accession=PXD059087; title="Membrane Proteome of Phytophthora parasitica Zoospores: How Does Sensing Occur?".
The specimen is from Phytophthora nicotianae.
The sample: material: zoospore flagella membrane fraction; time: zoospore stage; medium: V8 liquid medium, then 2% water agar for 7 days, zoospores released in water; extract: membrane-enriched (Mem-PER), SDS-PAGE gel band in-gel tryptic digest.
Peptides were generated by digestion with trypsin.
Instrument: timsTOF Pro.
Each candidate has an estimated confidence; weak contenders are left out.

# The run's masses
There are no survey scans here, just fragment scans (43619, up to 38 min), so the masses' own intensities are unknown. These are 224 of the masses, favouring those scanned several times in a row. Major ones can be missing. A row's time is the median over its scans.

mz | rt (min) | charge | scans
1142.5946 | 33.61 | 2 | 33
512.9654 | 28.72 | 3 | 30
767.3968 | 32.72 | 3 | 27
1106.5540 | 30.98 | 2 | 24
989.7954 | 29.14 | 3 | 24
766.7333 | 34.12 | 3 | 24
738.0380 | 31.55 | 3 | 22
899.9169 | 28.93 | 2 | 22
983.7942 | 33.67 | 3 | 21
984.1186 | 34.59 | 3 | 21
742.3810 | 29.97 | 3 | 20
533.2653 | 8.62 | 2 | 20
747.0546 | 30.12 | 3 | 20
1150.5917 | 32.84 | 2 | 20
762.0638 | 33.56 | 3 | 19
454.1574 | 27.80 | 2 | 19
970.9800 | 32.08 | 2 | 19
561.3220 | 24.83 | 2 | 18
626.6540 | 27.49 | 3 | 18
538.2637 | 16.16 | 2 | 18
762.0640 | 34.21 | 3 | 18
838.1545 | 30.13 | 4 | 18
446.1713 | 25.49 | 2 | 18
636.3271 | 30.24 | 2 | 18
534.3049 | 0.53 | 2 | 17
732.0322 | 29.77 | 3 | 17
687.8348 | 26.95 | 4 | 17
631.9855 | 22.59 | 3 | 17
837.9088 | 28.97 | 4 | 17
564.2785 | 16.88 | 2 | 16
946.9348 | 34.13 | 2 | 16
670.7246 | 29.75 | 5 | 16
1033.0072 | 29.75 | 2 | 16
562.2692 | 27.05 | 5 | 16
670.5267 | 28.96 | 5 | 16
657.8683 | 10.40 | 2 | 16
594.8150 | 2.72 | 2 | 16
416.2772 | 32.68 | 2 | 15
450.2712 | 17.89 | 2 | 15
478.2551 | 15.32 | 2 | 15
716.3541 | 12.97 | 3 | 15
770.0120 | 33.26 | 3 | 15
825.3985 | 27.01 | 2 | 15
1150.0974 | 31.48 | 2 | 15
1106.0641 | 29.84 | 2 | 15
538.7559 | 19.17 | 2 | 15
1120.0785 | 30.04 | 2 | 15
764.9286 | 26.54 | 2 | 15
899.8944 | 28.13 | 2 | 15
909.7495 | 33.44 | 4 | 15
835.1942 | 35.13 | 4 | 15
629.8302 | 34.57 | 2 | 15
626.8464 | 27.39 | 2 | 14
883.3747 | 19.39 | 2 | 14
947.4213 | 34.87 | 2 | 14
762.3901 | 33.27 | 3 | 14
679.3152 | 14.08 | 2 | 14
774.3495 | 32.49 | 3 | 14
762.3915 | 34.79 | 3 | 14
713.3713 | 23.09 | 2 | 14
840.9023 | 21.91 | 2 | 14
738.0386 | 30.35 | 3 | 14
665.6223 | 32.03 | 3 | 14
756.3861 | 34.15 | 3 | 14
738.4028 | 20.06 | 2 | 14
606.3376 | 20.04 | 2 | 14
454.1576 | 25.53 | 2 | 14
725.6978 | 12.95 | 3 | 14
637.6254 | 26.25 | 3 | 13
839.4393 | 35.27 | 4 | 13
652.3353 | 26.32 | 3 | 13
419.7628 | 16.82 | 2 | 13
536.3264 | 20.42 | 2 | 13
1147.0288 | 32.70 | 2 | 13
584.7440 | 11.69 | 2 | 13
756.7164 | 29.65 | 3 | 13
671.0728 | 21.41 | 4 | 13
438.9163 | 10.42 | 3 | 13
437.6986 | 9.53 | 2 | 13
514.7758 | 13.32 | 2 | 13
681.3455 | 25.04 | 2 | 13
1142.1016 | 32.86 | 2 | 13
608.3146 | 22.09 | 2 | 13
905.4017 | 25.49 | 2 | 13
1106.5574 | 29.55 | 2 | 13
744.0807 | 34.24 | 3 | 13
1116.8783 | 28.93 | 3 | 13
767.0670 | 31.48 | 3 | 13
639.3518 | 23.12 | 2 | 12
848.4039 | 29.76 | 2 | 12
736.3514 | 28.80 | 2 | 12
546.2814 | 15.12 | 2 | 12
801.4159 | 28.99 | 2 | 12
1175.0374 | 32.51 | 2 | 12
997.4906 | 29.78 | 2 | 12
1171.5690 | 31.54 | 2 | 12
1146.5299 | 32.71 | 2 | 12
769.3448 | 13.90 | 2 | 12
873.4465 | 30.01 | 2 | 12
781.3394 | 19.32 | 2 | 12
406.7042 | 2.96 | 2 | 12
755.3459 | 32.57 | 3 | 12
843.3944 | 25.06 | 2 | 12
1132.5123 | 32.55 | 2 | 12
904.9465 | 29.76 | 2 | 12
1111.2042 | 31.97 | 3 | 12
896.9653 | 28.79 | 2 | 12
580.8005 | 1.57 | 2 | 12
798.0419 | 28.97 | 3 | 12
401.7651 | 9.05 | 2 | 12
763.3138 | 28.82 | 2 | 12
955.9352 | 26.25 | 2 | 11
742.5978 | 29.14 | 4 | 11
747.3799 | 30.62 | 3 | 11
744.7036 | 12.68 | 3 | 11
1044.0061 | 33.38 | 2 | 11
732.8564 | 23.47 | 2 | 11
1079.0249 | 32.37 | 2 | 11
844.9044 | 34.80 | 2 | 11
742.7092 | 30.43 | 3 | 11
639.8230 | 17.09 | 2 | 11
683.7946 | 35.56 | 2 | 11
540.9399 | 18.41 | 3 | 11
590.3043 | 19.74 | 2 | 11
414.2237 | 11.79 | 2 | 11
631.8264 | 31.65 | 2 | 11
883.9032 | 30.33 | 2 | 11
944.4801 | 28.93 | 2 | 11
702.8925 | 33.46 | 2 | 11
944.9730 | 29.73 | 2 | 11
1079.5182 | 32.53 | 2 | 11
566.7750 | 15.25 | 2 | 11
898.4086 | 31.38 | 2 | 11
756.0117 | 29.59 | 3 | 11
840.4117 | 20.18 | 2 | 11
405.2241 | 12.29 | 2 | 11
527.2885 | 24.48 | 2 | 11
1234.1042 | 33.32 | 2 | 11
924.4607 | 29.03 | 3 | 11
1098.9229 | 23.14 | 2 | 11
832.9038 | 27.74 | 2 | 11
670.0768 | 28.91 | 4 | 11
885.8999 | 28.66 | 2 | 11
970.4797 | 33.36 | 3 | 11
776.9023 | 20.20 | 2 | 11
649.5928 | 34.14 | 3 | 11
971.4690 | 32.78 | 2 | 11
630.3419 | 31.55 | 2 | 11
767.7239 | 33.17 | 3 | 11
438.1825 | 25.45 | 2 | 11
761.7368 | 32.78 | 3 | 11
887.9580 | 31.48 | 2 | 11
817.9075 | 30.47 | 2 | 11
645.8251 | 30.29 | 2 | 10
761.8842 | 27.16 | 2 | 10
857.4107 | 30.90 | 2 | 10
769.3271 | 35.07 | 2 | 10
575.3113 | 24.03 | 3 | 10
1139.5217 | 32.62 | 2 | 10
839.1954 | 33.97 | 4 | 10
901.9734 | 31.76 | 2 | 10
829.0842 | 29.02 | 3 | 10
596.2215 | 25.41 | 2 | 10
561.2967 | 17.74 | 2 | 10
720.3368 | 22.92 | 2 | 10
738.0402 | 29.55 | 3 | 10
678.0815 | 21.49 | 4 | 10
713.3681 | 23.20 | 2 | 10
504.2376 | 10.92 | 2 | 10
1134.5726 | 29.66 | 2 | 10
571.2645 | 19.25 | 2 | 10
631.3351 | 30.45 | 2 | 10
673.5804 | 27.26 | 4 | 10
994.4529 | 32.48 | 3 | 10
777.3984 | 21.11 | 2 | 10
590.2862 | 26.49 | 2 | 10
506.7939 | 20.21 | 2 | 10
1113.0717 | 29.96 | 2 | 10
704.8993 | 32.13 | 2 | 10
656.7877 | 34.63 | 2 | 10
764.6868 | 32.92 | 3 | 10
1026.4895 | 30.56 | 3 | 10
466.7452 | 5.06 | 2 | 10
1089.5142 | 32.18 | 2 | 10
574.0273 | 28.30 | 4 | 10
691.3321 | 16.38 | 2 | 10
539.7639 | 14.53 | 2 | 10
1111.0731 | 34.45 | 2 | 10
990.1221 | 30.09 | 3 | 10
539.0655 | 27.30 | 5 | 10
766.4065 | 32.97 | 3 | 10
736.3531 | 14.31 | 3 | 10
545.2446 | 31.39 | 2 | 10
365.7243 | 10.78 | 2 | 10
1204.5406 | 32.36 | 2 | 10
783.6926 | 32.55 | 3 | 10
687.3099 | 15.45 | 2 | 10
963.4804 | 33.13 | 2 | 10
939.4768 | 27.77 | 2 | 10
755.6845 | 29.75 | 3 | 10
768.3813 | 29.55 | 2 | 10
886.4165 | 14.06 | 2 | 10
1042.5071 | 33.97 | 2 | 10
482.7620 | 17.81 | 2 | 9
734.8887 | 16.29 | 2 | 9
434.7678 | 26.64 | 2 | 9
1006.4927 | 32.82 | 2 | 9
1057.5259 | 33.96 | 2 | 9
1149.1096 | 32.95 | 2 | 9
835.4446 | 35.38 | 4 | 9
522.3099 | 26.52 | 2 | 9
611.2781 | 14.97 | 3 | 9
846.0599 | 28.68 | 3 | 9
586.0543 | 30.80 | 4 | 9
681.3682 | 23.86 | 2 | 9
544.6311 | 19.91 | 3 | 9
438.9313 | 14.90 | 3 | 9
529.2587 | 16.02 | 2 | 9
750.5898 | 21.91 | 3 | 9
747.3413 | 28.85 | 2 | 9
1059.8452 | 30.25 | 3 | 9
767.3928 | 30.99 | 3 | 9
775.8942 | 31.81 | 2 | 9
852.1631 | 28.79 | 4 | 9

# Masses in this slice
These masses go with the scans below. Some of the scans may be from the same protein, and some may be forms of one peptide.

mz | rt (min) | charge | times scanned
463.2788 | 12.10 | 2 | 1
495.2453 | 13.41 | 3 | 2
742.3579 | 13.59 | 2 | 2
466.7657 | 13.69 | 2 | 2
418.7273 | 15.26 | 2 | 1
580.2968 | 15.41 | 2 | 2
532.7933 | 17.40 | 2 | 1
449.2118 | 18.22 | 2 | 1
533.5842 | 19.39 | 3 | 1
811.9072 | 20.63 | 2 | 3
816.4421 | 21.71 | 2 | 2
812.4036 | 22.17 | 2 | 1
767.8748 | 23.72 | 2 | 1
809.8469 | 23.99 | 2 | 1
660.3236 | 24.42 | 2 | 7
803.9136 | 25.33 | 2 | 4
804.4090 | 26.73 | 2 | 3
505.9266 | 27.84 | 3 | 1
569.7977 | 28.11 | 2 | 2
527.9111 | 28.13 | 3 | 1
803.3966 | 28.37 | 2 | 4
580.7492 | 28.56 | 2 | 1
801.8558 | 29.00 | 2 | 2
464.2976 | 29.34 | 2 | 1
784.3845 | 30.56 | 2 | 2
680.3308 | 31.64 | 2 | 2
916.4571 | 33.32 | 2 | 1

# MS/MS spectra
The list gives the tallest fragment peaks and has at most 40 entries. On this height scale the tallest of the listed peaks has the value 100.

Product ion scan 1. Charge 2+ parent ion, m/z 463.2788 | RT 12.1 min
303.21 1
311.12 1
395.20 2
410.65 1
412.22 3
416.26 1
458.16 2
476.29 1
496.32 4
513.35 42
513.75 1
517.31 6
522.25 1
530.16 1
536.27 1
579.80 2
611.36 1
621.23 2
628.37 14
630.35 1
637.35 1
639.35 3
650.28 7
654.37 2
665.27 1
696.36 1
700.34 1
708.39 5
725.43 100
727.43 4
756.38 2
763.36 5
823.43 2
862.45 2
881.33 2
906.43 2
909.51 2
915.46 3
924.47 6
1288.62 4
Likeliest peptide: SIPDPIKR (95%)
From: Uncharacterized protein (AM587_10013498, A0A0W8CJ04)
Peak annotations:
303.21 → y2
395.20 → b4-H2O
496.32 → y4-NH3
513.35 → y4
611.36 → y5-NH3
628.37 → y5
708.39 → y6-NH3
725.43 → y6

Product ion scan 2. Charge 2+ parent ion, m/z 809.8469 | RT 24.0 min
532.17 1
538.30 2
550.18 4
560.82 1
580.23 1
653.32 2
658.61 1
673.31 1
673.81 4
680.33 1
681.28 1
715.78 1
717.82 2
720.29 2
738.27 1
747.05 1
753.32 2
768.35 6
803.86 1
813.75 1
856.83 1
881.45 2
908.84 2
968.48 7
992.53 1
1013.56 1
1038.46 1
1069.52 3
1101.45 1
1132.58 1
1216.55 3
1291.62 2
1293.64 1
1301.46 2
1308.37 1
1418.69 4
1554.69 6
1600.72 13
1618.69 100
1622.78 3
Likeliest peptide: SGEEM(ox)TSLDDYISR (99%)
From: Heat shock protein 90-2 (L915_02025, W2JPU5)
Peak annotations:
532.17 → b5-H2O
538.30 → y4
550.18 → b5
653.32 → y5
673.31 → y11^2
738.27 → b7
768.35 → y6
881.45 → y7
968.48 → y8
1069.52 → y9
1216.55 → y10
1618.69 → precursor

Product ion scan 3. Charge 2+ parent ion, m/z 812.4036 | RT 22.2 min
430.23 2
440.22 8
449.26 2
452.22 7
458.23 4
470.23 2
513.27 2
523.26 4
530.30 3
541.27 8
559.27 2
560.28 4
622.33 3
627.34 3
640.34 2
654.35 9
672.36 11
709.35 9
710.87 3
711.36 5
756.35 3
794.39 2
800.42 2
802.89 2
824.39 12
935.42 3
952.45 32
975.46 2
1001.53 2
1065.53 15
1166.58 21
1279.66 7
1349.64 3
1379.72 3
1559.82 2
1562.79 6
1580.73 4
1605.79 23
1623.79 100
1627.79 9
Likeliest peptide: AN(deam)GTLTIQDSGIGM(ox)TK (95%)
From: Heat shock protein 90-2 (L915_02025, W2JPU5)
Peak annotations:
430.23 → a5
440.22 → b5-H2O
452.22 → y4
458.23 → b5
541.27 → b6-H2O
559.27 → b6
622.33 → y6
640.34 → y12^2
654.35 → b7-H2O
672.36 → b7
709.35 → y7
710.87 → y14-NH3^2
711.36 → y14-NH3^2 13C
800.42 → b8
824.39 → y8
935.42 → y9-NH3
952.45 → y9
1001.53 → y10-CH4SO
1065.53 → y10
1166.58 → y11
1279.66 → y12

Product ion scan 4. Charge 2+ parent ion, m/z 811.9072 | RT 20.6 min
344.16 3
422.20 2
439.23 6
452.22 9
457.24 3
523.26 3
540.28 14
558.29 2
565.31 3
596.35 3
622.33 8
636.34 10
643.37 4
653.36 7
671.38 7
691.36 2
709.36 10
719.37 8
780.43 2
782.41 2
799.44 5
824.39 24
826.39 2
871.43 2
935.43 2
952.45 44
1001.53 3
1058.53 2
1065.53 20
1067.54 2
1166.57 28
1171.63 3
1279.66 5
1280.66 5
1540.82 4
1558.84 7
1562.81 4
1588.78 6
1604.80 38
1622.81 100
Against scan 3, this peptide measures about 0.99 Da lighter. Recurring here: scan 3's y4, y6, y7, y8, y9, y10, y11 and y12. Shifted by that mass: that scan's b5 to 457.24, b6 to 558.29, b7 to 671.38, b8 to 799.44.
Likeliest peptide: ANGTLTIQDSGIGM(ox)TK (99%)
From: Heat shock protein 90-2 (L915_02025, W2JPU5)
Peak annotations:
344.16 → b4
439.23 → b5-H2O
452.22 → y4
457.24 → b5
540.28 → b6-H2O
558.29 → b6
565.31 → y5
622.33 → y6
653.36 → b7-H2O
671.38 → b7
709.36 → y7
719.37 → y14^2
782.41 → b8-NH3
799.44 → b8
824.39 → y8
935.43 → y9-NH3
952.45 → y9
1058.53 → b11
1065.53 → y10
1166.57 → y11
1279.66 → y12
1280.66 → y12 13C
1622.81 → precursor

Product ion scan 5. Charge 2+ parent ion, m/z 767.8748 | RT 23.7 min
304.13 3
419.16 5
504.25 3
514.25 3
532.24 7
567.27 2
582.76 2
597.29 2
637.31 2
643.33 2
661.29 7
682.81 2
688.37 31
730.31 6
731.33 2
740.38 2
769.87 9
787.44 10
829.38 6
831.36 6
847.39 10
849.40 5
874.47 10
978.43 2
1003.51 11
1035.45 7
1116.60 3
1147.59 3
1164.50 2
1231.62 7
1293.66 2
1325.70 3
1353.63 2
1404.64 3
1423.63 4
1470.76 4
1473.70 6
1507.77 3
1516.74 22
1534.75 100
Likeliest peptide: M(ox)GVDIESVPSTEVR (90%)
From: Annexin (Annexin) Family (AM588_10001496, A0A0W8CTU3)
Peak annotations:
304.13 → b3
419.16 → b4
504.25 → a5
514.25 → internal-PSTEV
532.24 → b5
597.29 → b6-CH4SO
661.29 → b6
688.37 → y6
730.31 → b7-H2O
787.44 → y7
829.38 → b8-H2O
847.39 → b8
874.47 → y8
1003.51 → y9
1116.60 → y10
1231.62 → y11
1534.75 → precursor

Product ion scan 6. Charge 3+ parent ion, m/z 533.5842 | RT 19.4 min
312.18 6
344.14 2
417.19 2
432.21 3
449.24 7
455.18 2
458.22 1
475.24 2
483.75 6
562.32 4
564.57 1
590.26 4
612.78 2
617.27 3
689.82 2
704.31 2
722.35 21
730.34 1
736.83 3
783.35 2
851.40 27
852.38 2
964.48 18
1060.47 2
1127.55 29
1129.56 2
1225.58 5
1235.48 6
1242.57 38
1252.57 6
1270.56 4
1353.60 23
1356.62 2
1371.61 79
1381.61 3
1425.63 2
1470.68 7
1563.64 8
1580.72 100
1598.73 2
Likeliest peptide: QVEDYLEC(cam)LHHR (99%)
From: NADH dehydrogenase [ubiquinone] iron-sulfur protein 5 (L914_11971, W2N3R7)
Peak annotations:
312.18 → y2
344.14 → internal-VED
432.21 → y3-NH3
449.24 → y3
455.18 → b4-NH3
562.32 → y4
612.78 → y9-H2O^2
704.31 → b11-NH3^2
722.35 → y5
730.34 → b6-H2O
851.40 → y6
964.48 → y7
1127.55 → y8
1242.57 → y9
1353.60 → y10-H2O
1371.61 → y10
1470.68 → y11
1598.73 → precursor

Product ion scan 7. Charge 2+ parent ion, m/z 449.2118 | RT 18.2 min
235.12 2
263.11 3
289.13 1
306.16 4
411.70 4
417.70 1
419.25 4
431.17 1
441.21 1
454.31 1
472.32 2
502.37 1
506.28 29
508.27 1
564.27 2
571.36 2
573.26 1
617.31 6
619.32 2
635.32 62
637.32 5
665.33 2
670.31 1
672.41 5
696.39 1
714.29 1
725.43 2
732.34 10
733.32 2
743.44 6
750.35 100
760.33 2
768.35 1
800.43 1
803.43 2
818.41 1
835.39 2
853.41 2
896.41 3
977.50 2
Likeliest peptide: FDESIMR (99%)
From: H-or Na-translocating F-type (AM587_10006155, A0A0W8C574)
Peak annotations:
289.13 → y2-NH3
306.16 → y2
419.25 → y3
506.28 → y4
617.31 → y5-H2O
635.32 → y5
732.34 → y6-H2O
733.32 → y6-NH3
750.35 → y6

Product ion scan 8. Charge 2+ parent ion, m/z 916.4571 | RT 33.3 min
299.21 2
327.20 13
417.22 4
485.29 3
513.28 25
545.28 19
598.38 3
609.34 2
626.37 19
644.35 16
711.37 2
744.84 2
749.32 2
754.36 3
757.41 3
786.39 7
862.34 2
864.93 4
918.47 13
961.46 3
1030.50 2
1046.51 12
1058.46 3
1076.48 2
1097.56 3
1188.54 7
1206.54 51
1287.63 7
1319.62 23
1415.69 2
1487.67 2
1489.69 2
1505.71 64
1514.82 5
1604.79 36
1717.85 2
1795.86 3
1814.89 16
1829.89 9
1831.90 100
Likeliest peptide: NLVWIC(cam)EC(cam)IVQNQR (99%)
From: H-or Na-translocating F-type (AM587_10006155, A0A0W8C574)
Peak annotations:
299.21 → a3
327.20 → b3
417.22 → y3
485.29 → a4
513.28 → b4
545.28 → y4
598.38 → a5
609.34 → b5-NH3
626.37 → b5
644.35 → y5
744.84 → y11-NH3^2
786.39 → b6
1046.51 → y8
1206.54 → y9
1287.63 → b10
1319.62 → y10
1415.69 → b11
1505.71 → y11
1604.79 → y12
1717.85 → y13
1831.90 → precursor

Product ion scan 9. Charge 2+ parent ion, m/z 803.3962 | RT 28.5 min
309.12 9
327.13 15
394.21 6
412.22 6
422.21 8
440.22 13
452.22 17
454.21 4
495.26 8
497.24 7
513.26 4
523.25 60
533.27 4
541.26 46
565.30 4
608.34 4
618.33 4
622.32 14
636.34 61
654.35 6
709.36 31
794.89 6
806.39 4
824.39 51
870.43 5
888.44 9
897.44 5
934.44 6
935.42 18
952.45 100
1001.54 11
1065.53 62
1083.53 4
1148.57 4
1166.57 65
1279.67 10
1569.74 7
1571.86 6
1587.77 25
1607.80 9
Against scan 4, the neutral mass is about 17.02 Da lighter. Recurring here: that scan's y5, y6, y7, y8, y9, y10, y11 and y12. Shifted by that mass: that scan's b4 to 327.13, b5 to 440.22, b6 to 541.26, b7 to 654.35.
Likeliest peptide: AN(-nh3)GTLTIQDSGIGM(ox)TK (70%)
From: Heat shock protein 90-2 (L915_02025, W2JPU5), if the peptide is right
Peak annotations:
309.12 → b4-H2O
327.13 → b4
412.22 → a5
422.21 → b5-H2O
440.22 → b5
452.22 → y4
523.25 → b6-H2O
533.27 → y10^2
541.26 → b6
565.30 → y5
622.32 → y6
636.34 → b7-H2O
654.35 → b7
709.36 → y7
794.89 → precursor-NH3^2
806.39 → y8-H2O
824.39 → y8
888.44 → y9-CH4SO
897.44 → b9
934.44 → y9-H2O
935.42 → y9-NH3
952.45 → y9
1001.54 → y10-CH4SO
1065.53 → y10
1148.57 → y11-H2O
1166.57 → y11
1279.67 → y12

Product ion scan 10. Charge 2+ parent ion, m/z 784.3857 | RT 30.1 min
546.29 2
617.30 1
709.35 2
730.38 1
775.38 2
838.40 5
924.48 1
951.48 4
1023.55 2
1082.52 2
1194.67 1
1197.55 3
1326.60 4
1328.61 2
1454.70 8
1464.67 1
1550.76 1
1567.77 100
Likeliest peptide: LKEDMLEYLEER (99%)
From: Heat shock protein 90-2 (L915_02025, W2JPU5)
Peak annotations:
546.29 → y4
617.30 → b5
709.35 → y5
730.38 → b6
775.38 → precursor-H2O^2
838.40 → y6
951.48 → y7
1082.52 → y8
1197.55 → y9
1326.60 → y10
1454.70 → y11
1567.77 → precursor

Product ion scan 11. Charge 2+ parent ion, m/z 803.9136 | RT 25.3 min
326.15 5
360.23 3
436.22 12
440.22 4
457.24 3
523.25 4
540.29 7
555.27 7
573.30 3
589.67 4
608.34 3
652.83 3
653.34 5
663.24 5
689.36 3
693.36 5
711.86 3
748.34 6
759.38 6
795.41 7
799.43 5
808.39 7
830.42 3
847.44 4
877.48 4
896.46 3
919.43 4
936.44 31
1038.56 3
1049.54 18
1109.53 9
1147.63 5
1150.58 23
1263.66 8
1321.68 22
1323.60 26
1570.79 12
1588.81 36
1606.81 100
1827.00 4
Compared with scan 4, the neutral mass is about 15.99 Da lighter. Shared peaks include that scan's b5 and b8. Moved by the same mass: that scan's y4 to 436.22, y7 to 693.36, y8 to 808.39, y9 to 936.44, y10 to 1049.54.
Likeliest peptide: ANGTLTIQDSGIGMTK (90%)
From: Heat shock protein 90-2 (L915_02025, W2JPU5)
Peak annotations:
326.15 → b4-H2O
436.22 → y4
440.22 → b5-NH3
457.24 → b5
540.29 → b6-H2O
693.36 → y7
759.38 → y15-H2O^2
795.41 → precursor-NH3^2
799.43 → b8
808.39 → y8
896.46 → b9-H2O
919.43 → y9-NH3
936.44 → y9
1049.54 → y10
1150.58 → y11
1263.66 → y12
1606.81 → precursor

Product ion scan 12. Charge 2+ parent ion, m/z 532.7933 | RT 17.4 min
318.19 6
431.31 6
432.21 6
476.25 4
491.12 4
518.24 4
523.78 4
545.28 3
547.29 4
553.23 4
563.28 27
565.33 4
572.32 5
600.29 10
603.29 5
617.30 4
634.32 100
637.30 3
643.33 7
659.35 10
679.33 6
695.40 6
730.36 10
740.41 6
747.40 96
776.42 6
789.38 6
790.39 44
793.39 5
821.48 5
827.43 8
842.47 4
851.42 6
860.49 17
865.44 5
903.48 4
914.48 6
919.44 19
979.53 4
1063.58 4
Likeliest peptide: GFILASSNQK (99%)
From: Enoyl-CoA delta isomerase 1, mitochondrial (L917_18702, W2K6M4)
Peak annotations:
476.25 → y4
563.28 → y5
617.30 → y6-NH3
634.32 → y6
747.40 → y7
842.47 → y8-H2O
860.49 → y8

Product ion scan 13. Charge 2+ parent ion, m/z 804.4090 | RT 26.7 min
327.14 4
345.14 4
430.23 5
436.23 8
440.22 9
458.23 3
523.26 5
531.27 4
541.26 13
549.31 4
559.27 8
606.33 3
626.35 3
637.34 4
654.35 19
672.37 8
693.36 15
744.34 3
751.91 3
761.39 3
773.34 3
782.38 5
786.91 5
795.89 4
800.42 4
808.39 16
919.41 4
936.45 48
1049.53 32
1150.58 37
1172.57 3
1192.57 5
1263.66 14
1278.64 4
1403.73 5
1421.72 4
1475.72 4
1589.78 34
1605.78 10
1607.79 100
Relative to scan 11, the neutral mass is about 0.99 Da heavier. The peaks in common include scan 11's y7, y8, y9, y10, y11 and y12. Shifted by that mass: scan 11's b5 to 458.23, b8 to 800.42.
Likeliest peptide: AN(deam)GTLTIQDSGIGMTK (95%)
From: Heat shock protein 90-2 (L915_02025, W2JPU5)
Peak annotations:
327.14 → b4-H2O
345.14 → b4
430.23 → a5
440.22 → b5-H2O
458.23 → b5
541.26 → b6-H2O
549.31 → y5
559.27 → b6
606.33 → y6
654.35 → b7-H2O
672.37 → b7
693.36 → y7
795.89 → precursor-NH3^2
800.42 → b8
808.39 → y8
919.41 → y9-NH3
936.45 → y9
1049.53 → y10
1150.58 → y11
1172.57 → b12
1263.66 → y12
1403.73 → y14-H2O
1421.72 → y14
1607.79 → precursor

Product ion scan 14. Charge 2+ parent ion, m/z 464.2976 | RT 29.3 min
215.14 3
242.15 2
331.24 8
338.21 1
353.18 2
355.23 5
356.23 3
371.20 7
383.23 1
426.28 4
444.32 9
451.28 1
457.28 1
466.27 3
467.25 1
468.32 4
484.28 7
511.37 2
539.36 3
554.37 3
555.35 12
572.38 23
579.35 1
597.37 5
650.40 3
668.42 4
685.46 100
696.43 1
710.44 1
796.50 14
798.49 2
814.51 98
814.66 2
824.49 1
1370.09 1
Likeliest peptide: IELQLLAK (99%)
From: Sphingomyelin synthase-like domain-containing protein (L916_18620, W2I375)
Peak annotations:
215.14 → a2
242.15 → internal-LQ
331.24 → y3
338.21 → b3-H2O
353.18 → internal-ELQ-H2O
355.23 → internal-LQL
371.20 → internal-ELQ
444.32 → y4
466.27 → b4-H2O
467.25 → b4-NH3
468.32 → internal-LQLL
484.28 → b4
555.35 → y5-NH3
572.38 → y5
579.35 → b5-H2O
597.37 → b5
685.46 → y6
710.44 → b6
796.50 → y7-H2O
814.51 → y7

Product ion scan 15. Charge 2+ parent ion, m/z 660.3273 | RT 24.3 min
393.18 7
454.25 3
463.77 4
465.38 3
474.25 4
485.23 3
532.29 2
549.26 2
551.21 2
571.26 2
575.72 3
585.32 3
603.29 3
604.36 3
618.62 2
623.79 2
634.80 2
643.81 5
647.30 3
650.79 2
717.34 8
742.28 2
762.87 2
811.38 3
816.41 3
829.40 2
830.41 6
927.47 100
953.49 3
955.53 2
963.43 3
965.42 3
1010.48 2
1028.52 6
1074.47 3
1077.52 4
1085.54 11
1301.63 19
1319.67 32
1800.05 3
Likeliest peptide: SFGTPLNEPAMR (99%)
From: H-or Na-translocating F-type (AM587_10006155, A0A0W8C574)
Peak annotations:
393.18 → b4
474.25 → y4
603.29 → y5
717.34 → y6
830.41 → y7
927.47 → y8
1028.52 → y9
1085.54 → y10

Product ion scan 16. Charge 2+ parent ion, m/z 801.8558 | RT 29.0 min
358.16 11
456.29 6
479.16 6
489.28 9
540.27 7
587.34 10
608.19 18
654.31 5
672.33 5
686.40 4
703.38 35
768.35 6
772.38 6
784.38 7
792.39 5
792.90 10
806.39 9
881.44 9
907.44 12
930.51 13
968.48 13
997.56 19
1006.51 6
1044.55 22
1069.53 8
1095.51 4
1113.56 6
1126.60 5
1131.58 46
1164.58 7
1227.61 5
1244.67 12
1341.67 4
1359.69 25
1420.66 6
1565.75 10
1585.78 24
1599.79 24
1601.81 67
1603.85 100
Compared with scan 2, the neutral mass is about 15.98 Da lighter. The peaks in common include that scan's y6, y7, y8 and y9.
Likeliest peptide: SGEEMTSLDDYISR (90%)
From: Heat shock protein 90-2 (L915_02025, W2JPU5)
Peak annotations:
768.35 → y6
881.44 → y7
968.48 → y8
1069.53 → y9
Looks chimeric with: EIDISNQVDVSNLR, charge 2, m/z 801.42; its peaks: b3 358.16, y9 1044.55, y10 1131.58, y11 1244.67, y12 1359.69

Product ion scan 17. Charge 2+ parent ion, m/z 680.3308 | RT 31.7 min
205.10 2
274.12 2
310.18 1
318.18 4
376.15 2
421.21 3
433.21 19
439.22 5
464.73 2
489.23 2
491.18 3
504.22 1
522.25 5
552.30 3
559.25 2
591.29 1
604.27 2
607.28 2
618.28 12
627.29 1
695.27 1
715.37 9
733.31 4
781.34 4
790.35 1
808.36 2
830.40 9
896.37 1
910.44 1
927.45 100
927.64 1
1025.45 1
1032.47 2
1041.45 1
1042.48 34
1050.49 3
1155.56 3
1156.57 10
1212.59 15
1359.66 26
Likeliest peptide: FGLDPDYIEYK (99%)
From: Uncharacterized protein (AM587_10013498, A0A0W8CJ04)
Peak annotations:
205.10 → b2
318.18 → b3
376.15 → internal-PDY
421.21 → y3-H2O
433.21 → b4
439.22 → y3
491.18 → internal-DPDY
552.30 → y4
618.28 → internal-PDYIE
627.29 → b6-H2O
715.37 → y5
781.34 → internal-PDYIEY
790.35 → b7-H2O
808.36 → b7
830.40 → y6
927.45 → y7
1025.45 → y8-NH3
1032.47 → b9-H2O
1042.48 → y8
1050.49 → b9
1155.56 → y9
1212.59 → y10
1359.66 → precursor

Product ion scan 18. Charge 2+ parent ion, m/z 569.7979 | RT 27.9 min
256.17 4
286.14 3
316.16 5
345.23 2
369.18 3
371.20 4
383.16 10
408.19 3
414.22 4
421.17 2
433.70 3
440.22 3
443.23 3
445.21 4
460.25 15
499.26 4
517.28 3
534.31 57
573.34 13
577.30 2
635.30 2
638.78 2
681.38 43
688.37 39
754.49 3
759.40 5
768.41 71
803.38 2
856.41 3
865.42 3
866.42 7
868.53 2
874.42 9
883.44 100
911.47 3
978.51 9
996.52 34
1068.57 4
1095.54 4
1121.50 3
Likeliest peptide: AALDSFPVYR (99%)
From: H-or Na-translocating F-type (AM587_10006155, A0A0W8C574)
Peak annotations:
256.17 → b3
371.20 → b4
440.22 → b5-H2O
517.28 → y4-NH3
534.31 → y4
681.38 → y5
768.41 → y6
865.42 → y7-H2O
883.44 → y7
978.51 → y8-H2O
996.52 → y8

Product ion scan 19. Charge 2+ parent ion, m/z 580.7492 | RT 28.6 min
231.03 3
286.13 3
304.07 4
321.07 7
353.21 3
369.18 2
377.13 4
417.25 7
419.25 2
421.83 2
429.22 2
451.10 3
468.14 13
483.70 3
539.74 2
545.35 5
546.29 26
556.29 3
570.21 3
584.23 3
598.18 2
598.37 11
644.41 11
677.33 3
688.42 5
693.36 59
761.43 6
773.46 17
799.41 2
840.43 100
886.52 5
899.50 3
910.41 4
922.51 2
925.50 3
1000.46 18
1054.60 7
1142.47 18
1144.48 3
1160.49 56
Likeliest peptide: C(cam)C(cam)FFELER (99%)
From: Uncharacterized protein (AM587_10013498, A0A0W8CJ04)
Peak annotations:
321.07 → b2
417.25 → y3
468.14 → b3
546.29 → y4
693.36 → y5
840.43 → y6
1000.46 → y7
1160.49 → precursor

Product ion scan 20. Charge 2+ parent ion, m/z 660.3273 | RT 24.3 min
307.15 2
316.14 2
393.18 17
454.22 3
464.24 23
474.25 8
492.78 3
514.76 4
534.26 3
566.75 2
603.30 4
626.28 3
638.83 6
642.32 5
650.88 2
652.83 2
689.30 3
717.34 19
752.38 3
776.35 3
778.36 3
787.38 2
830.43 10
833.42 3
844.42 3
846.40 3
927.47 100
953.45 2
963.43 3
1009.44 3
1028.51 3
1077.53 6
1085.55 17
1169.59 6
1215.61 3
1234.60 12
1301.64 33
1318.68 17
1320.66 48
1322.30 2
Same precursor as scan 15 and at about the same time. Shared peaks include scan 15's b4, y4, y5, y6, y7, y8, y9 and y10.
Likeliest peptide: SFGTPLNEPAMR (99%)
From: H-or Na-translocating F-type (AM587_10006155, A0A0W8C574)
Peak annotations:
393.18 → b4
464.24 → y8^2
474.25 → y4
514.76 → y9^2
534.26 → y10-H2O^2
603.30 → y5
717.34 → y6
830.43 → y7
846.40 → b8
927.47 → y8
1028.51 → y9
1085.55 → y10
1215.61 → y11-NH3

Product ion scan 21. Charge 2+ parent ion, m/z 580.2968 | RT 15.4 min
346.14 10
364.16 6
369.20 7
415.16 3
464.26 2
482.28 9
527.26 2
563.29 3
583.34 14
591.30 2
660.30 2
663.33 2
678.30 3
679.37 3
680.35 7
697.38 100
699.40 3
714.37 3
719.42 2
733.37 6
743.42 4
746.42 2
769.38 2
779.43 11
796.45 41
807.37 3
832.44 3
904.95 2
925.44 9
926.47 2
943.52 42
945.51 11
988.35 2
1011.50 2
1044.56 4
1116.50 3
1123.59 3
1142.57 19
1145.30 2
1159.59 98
Likeliest peptide: DTFVNTIGHR (99%)
From: Enoyl-CoA delta isomerase 1, mitochondrial (L917_18702, W2K6M4)
Peak annotations:
346.14 → b3-H2O
369.20 → y3
482.28 → y4
583.34 → y5
660.30 → b6-H2O
678.30 → b6
679.37 → y6-H2O
680.35 → y6-NH3
697.38 → y6
796.45 → y7
943.52 → y8
1044.56 → y9
1159.59 → precursor

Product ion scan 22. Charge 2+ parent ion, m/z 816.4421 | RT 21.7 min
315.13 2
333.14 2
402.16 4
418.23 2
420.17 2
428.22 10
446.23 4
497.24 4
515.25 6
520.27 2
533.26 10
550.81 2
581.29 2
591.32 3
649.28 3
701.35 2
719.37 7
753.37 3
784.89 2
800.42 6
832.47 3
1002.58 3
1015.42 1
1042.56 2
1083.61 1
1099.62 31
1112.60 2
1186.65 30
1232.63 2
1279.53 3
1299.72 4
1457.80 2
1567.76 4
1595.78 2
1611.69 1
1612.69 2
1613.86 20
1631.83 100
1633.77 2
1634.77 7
Likeliest peptide: SSGTISPGLIQAGTTNK (99%)
From: H-or Na-translocating F-type (AM587_10006155, A0A0W8C574)
Peak annotations:
315.13 → b4-H2O
333.14 → b4
418.23 → a5
428.22 → b5-H2O
446.23 → b5
515.25 → b6-H2O
520.27 → y5
533.26 → b6
591.32 → y6
701.35 → y7-H2O
719.37 → y7
800.42 → b9
832.47 → y8
1002.58 → y10
1099.62 → y11
1112.60 → b12
1186.65 → y12
1299.72 → y13
1457.80 → y15

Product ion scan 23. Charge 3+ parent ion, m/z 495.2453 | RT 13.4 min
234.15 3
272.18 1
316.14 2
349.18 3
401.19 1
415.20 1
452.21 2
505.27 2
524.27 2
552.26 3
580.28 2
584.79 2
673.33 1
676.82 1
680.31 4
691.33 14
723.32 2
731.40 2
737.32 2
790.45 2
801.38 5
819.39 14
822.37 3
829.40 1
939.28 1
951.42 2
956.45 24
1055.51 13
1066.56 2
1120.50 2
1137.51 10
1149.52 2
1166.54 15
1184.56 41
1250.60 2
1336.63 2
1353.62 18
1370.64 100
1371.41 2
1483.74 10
Likeliest peptide: IWEVHQGEGVDSK (99%)
From: H-or Na-translocating F-type (AM587_10006155, A0A0W8C574)
Peak annotations:
234.15 → y2
272.18 → a2
349.18 → y3
401.19 → y8-H2O^2
415.20 → internal-WEV
505.27 → y5
552.26 → internal-WEVH
673.33 → y7-H2O
676.82 → y12-H2O^2
691.33 → y7
801.38 → y8-H2O
819.39 → y8
956.45 → y9
1055.51 → y10
1166.54 → y11-H2O
1184.56 → y11
1250.60 → b11
1353.62 → y12-NH3
1370.64 → y12

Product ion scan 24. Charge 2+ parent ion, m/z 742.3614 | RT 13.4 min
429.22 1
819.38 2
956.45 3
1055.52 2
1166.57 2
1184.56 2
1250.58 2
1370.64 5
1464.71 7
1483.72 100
Same neutral mass as scan 23, at another charge and at about the same time. Recurring here: scan 23's b11, y8, y9, y10, y11 and y12.
Likeliest peptide: IWEVHQGEGVDSK (90%)
From: H-or Na-translocating F-type (AM587_10006155, A0A0W8C574)
Peak annotations:
429.22 → b3
819.38 → y8
956.45 → y9
1055.52 → y10
1166.57 → y11-H2O
1184.56 → y11
1250.58 → b11
1370.64 → y12
1483.72 → precursor

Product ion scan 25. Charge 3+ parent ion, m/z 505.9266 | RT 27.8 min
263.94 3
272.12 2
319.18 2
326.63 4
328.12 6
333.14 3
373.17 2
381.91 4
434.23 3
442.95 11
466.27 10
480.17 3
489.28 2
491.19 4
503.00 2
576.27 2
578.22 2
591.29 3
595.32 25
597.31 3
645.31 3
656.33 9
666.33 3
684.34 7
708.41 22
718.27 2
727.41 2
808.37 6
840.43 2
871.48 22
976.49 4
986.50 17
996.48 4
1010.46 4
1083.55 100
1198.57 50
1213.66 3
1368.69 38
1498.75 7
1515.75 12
Relative to scan 17, this peptide measures about 156.11 Da heavier. The peaks in common include that scan's b7. Moved by the same mass: that scan's y3 to 595.32 (y4 here), y4 to 708.41 (y5 here), y5 to 871.48 (y6 here), y6 to 986.50 (y7 here), y7 to 1083.55 (y8 here).
Likeliest peptide: FGLDPDYIEYKR (99%)
From: Uncharacterized protein (AM587_10013498, A0A0W8CJ04)
Peak annotations:
328.12 → internal-DPD
466.27 → y3
591.29 → y9-NH3^2
595.32 → y4
656.33 → y10^2
708.41 → y5
808.37 → b7
871.48 → y6
986.50 → y7
1083.55 → y8
1198.57 → y9
1368.69 → y11
1515.75 → precursor

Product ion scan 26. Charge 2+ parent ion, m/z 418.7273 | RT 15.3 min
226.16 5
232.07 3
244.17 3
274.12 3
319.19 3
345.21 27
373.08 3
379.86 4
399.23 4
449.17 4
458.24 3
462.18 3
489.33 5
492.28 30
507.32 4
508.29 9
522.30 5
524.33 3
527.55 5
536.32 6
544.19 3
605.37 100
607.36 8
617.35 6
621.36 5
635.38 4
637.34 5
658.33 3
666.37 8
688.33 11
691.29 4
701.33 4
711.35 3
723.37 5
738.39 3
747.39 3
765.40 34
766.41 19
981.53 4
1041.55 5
Likeliest peptide: AC(cam)LFTPK (90%)
From: Heat shock protein 90-2 (L915_02025, W2JPU5)
Peak annotations:
232.07 → b2
244.17 → y2
274.12 → internal-C(cam)L
345.21 → y3
492.28 → y4
605.37 → y5
747.39 → y6-H2O
765.40 → y6

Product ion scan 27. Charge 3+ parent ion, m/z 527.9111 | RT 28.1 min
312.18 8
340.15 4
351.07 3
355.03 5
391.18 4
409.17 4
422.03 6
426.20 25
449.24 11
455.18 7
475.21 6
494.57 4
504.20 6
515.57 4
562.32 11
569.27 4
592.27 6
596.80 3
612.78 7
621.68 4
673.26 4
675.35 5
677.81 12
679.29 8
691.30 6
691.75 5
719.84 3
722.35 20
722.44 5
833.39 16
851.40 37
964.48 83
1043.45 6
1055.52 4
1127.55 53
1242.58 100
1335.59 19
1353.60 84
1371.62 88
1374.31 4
Compared with scan 6, this peptide measures about 17.02 Da lighter. Recurring here: scan 6's y3, y4, y5, y6, y7, y8, y9 and y10.
Likeliest peptide: (pyro)-QVEDYLEC(cam)LHHR (99%)
From: NADH dehydrogenase [ubiquinone] iron-sulfur protein 5 (L914_11971, W2N3R7)
Peak annotations:
312.18 → y2
340.15 → b3
426.20 → y6^2
449.24 → y3
455.18 → b4
562.32 → y4
722.35 → y5
833.39 → y6-H2O
851.40 → y6
964.48 → y7
1127.55 → y8
1242.58 → y9
1353.60 → y10-H2O
1371.62 → y10

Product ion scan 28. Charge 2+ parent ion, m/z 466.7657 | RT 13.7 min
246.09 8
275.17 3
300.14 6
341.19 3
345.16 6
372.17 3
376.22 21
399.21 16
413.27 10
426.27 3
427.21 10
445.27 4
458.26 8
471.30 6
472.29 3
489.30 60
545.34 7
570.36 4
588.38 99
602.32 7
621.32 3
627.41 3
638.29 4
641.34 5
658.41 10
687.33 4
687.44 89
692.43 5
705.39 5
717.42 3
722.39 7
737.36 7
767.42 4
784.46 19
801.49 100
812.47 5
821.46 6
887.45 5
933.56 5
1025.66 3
Likeliest peptide: MNVVITQK (99%)
From: NADH dehydrogenase [ubiquinone] iron-sulfur protein 5 (L914_11971, W2N3R7)
Peak annotations:
246.09 → b2
275.17 → y2
345.16 → b3
376.22 → y3
413.27 → internal-VVIT
426.27 → internal-NVVI
458.26 → precursor-NH3^2
471.30 → y4-H2O
489.30 → y4
570.36 → y5-H2O
588.38 → y5
641.34 → b6-NH3
687.44 → y6
784.46 → y7-NH3
801.49 → y7

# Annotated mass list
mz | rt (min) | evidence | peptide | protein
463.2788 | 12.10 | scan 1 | SIPDPIKR | Uncharacterized protein (A0A0W8CJ04)
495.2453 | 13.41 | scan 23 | IWEVHQGEGVDSK | H-or Na-translocating F-type (A0A0W8C574)
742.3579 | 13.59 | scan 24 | IWEVHQGEGVDSK | H-or Na-translocating F-type (A0A0W8C574)
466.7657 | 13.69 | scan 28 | MNVVITQK | NADH dehydrogenase [ubiquinone] iron-sulfur protein 5 (W2N3R7)
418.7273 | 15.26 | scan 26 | AC(cam)LFTPK | Heat shock protein 90-2 (W2JPU5)
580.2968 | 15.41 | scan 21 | DTFVNTIGHR | Enoyl-CoA delta isomerase 1, mitochondrial (W2K6M4)
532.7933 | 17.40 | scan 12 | GFILASSNQK | Enoyl-CoA delta isomerase 1, mitochondrial (W2K6M4)
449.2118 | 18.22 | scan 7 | FDESIMR | H-or Na-translocating F-type (A0A0W8C574)
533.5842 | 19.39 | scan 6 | QVEDYLEC(cam)LHHR | NADH dehydrogenase [ubiquinone] iron-sulfur protein 5 (W2N3R7)
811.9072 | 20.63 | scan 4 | ANGTLTIQDSGIGM(ox)TK | Heat shock protein 90-2 (W2JPU5)
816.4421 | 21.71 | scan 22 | SSGTISPGLIQAGTTNK | H-or Na-translocating F-type (A0A0W8C574)
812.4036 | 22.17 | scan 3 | AN(deam)GTLTIQDSGIGM(ox)TK | Heat shock protein 90-2 (W2JPU5)
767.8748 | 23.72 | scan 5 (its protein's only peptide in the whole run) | M(ox)GVDIESVPSTEVR | Annexin (Annexin) Family (A0A0W8CTU3) (rests on one peptide)
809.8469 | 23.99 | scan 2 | SGEEM(ox)TSLDDYISR | Heat shock protein 90-2 (W2JPU5)
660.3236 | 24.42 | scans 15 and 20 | SFGTPLNEPAMR | H-or Na-translocating F-type (A0A0W8C574)
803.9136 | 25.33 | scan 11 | ANGTLTIQDSGIGMTK | Heat shock protein 90-2 (W2JPU5)
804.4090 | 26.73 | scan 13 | AN(deam)GTLTIQDSGIGMTK | Heat shock protein 90-2 (W2JPU5)
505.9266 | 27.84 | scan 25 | FGLDPDYIEYKR | Uncharacterized protein (A0A0W8CJ04)
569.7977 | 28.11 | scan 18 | AALDSFPVYR | H-or Na-translocating F-type (A0A0W8C574)
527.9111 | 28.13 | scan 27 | (pyro)-QVEDYLEC(cam)LHHR | NADH dehydrogenase [ubiquinone] iron-sulfur protein 5 (W2N3R7)
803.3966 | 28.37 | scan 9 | AN(-nh3)GTLTIQDSGIGM(ox)TK (uncertain) | Heat shock protein 90-2 (W2JPU5), if the peptide is right
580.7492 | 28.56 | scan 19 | C(cam)C(cam)FFELER | Uncharacterized protein (A0A0W8CJ04)
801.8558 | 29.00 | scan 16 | SGEEMTSLDDYISR | Heat shock protein 90-2 (W2JPU5)
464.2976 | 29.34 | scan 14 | IELQLLAK | Sphingomyelin synthase-like domain-containing protein (W2I375)
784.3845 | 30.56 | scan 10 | LKEDMLEYLEER | Heat shock protein 90-2 (W2JPU5)
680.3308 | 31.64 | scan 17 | FGLDPDYIEYK | Uncharacterized protein (A0A0W8CJ04)
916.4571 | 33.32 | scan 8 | NLVWIC(cam)EC(cam)IVQNQR | H-or Na-translocating F-type (A0A0W8C574)

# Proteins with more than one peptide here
- Scans 1, 17, 19 and 25: 4 peptides of Uncharacterized protein (AM587_10013498, A0A0W8CJ04). These scans cover residues 250-261 and 276-291 of its 319 residues.
- Scans 2, 3, 4, 10, 11, 13, 16 and 26: 4 peptides of Heat shock protein 90-2 (L915_02025, W2JPU5). These scans cover residues 74-89, 179-190, 314-320 and 447-460 of its 706 residues. Scan 9 may belong here too.
- Scans 6, 27 and 28: 2 peptides of NADH dehydrogenase [ubiquinone] iron-sulfur protein 5 (L914_11971, W2N3R7). These scans cover residues 37-48 and 54-61 of its 80 residues.
- Scans 7, 8, 15, 18, 20, 22, 23 and 24: 6 peptides of H-or Na-translocating F-type (AM587_10006155, A0A0W8C574). These scans cover residues 64-80, 138-144, 250-261, 294-303, 305-317 and 357-370 of its 742 residues.
- Scans 12 and 21: 2 peptides of Enoyl-CoA delta isomerase 1, mitochondrial (L917_18702, W2K6M4). These scans cover residues 108-117 and 205-214 of its 314 residues.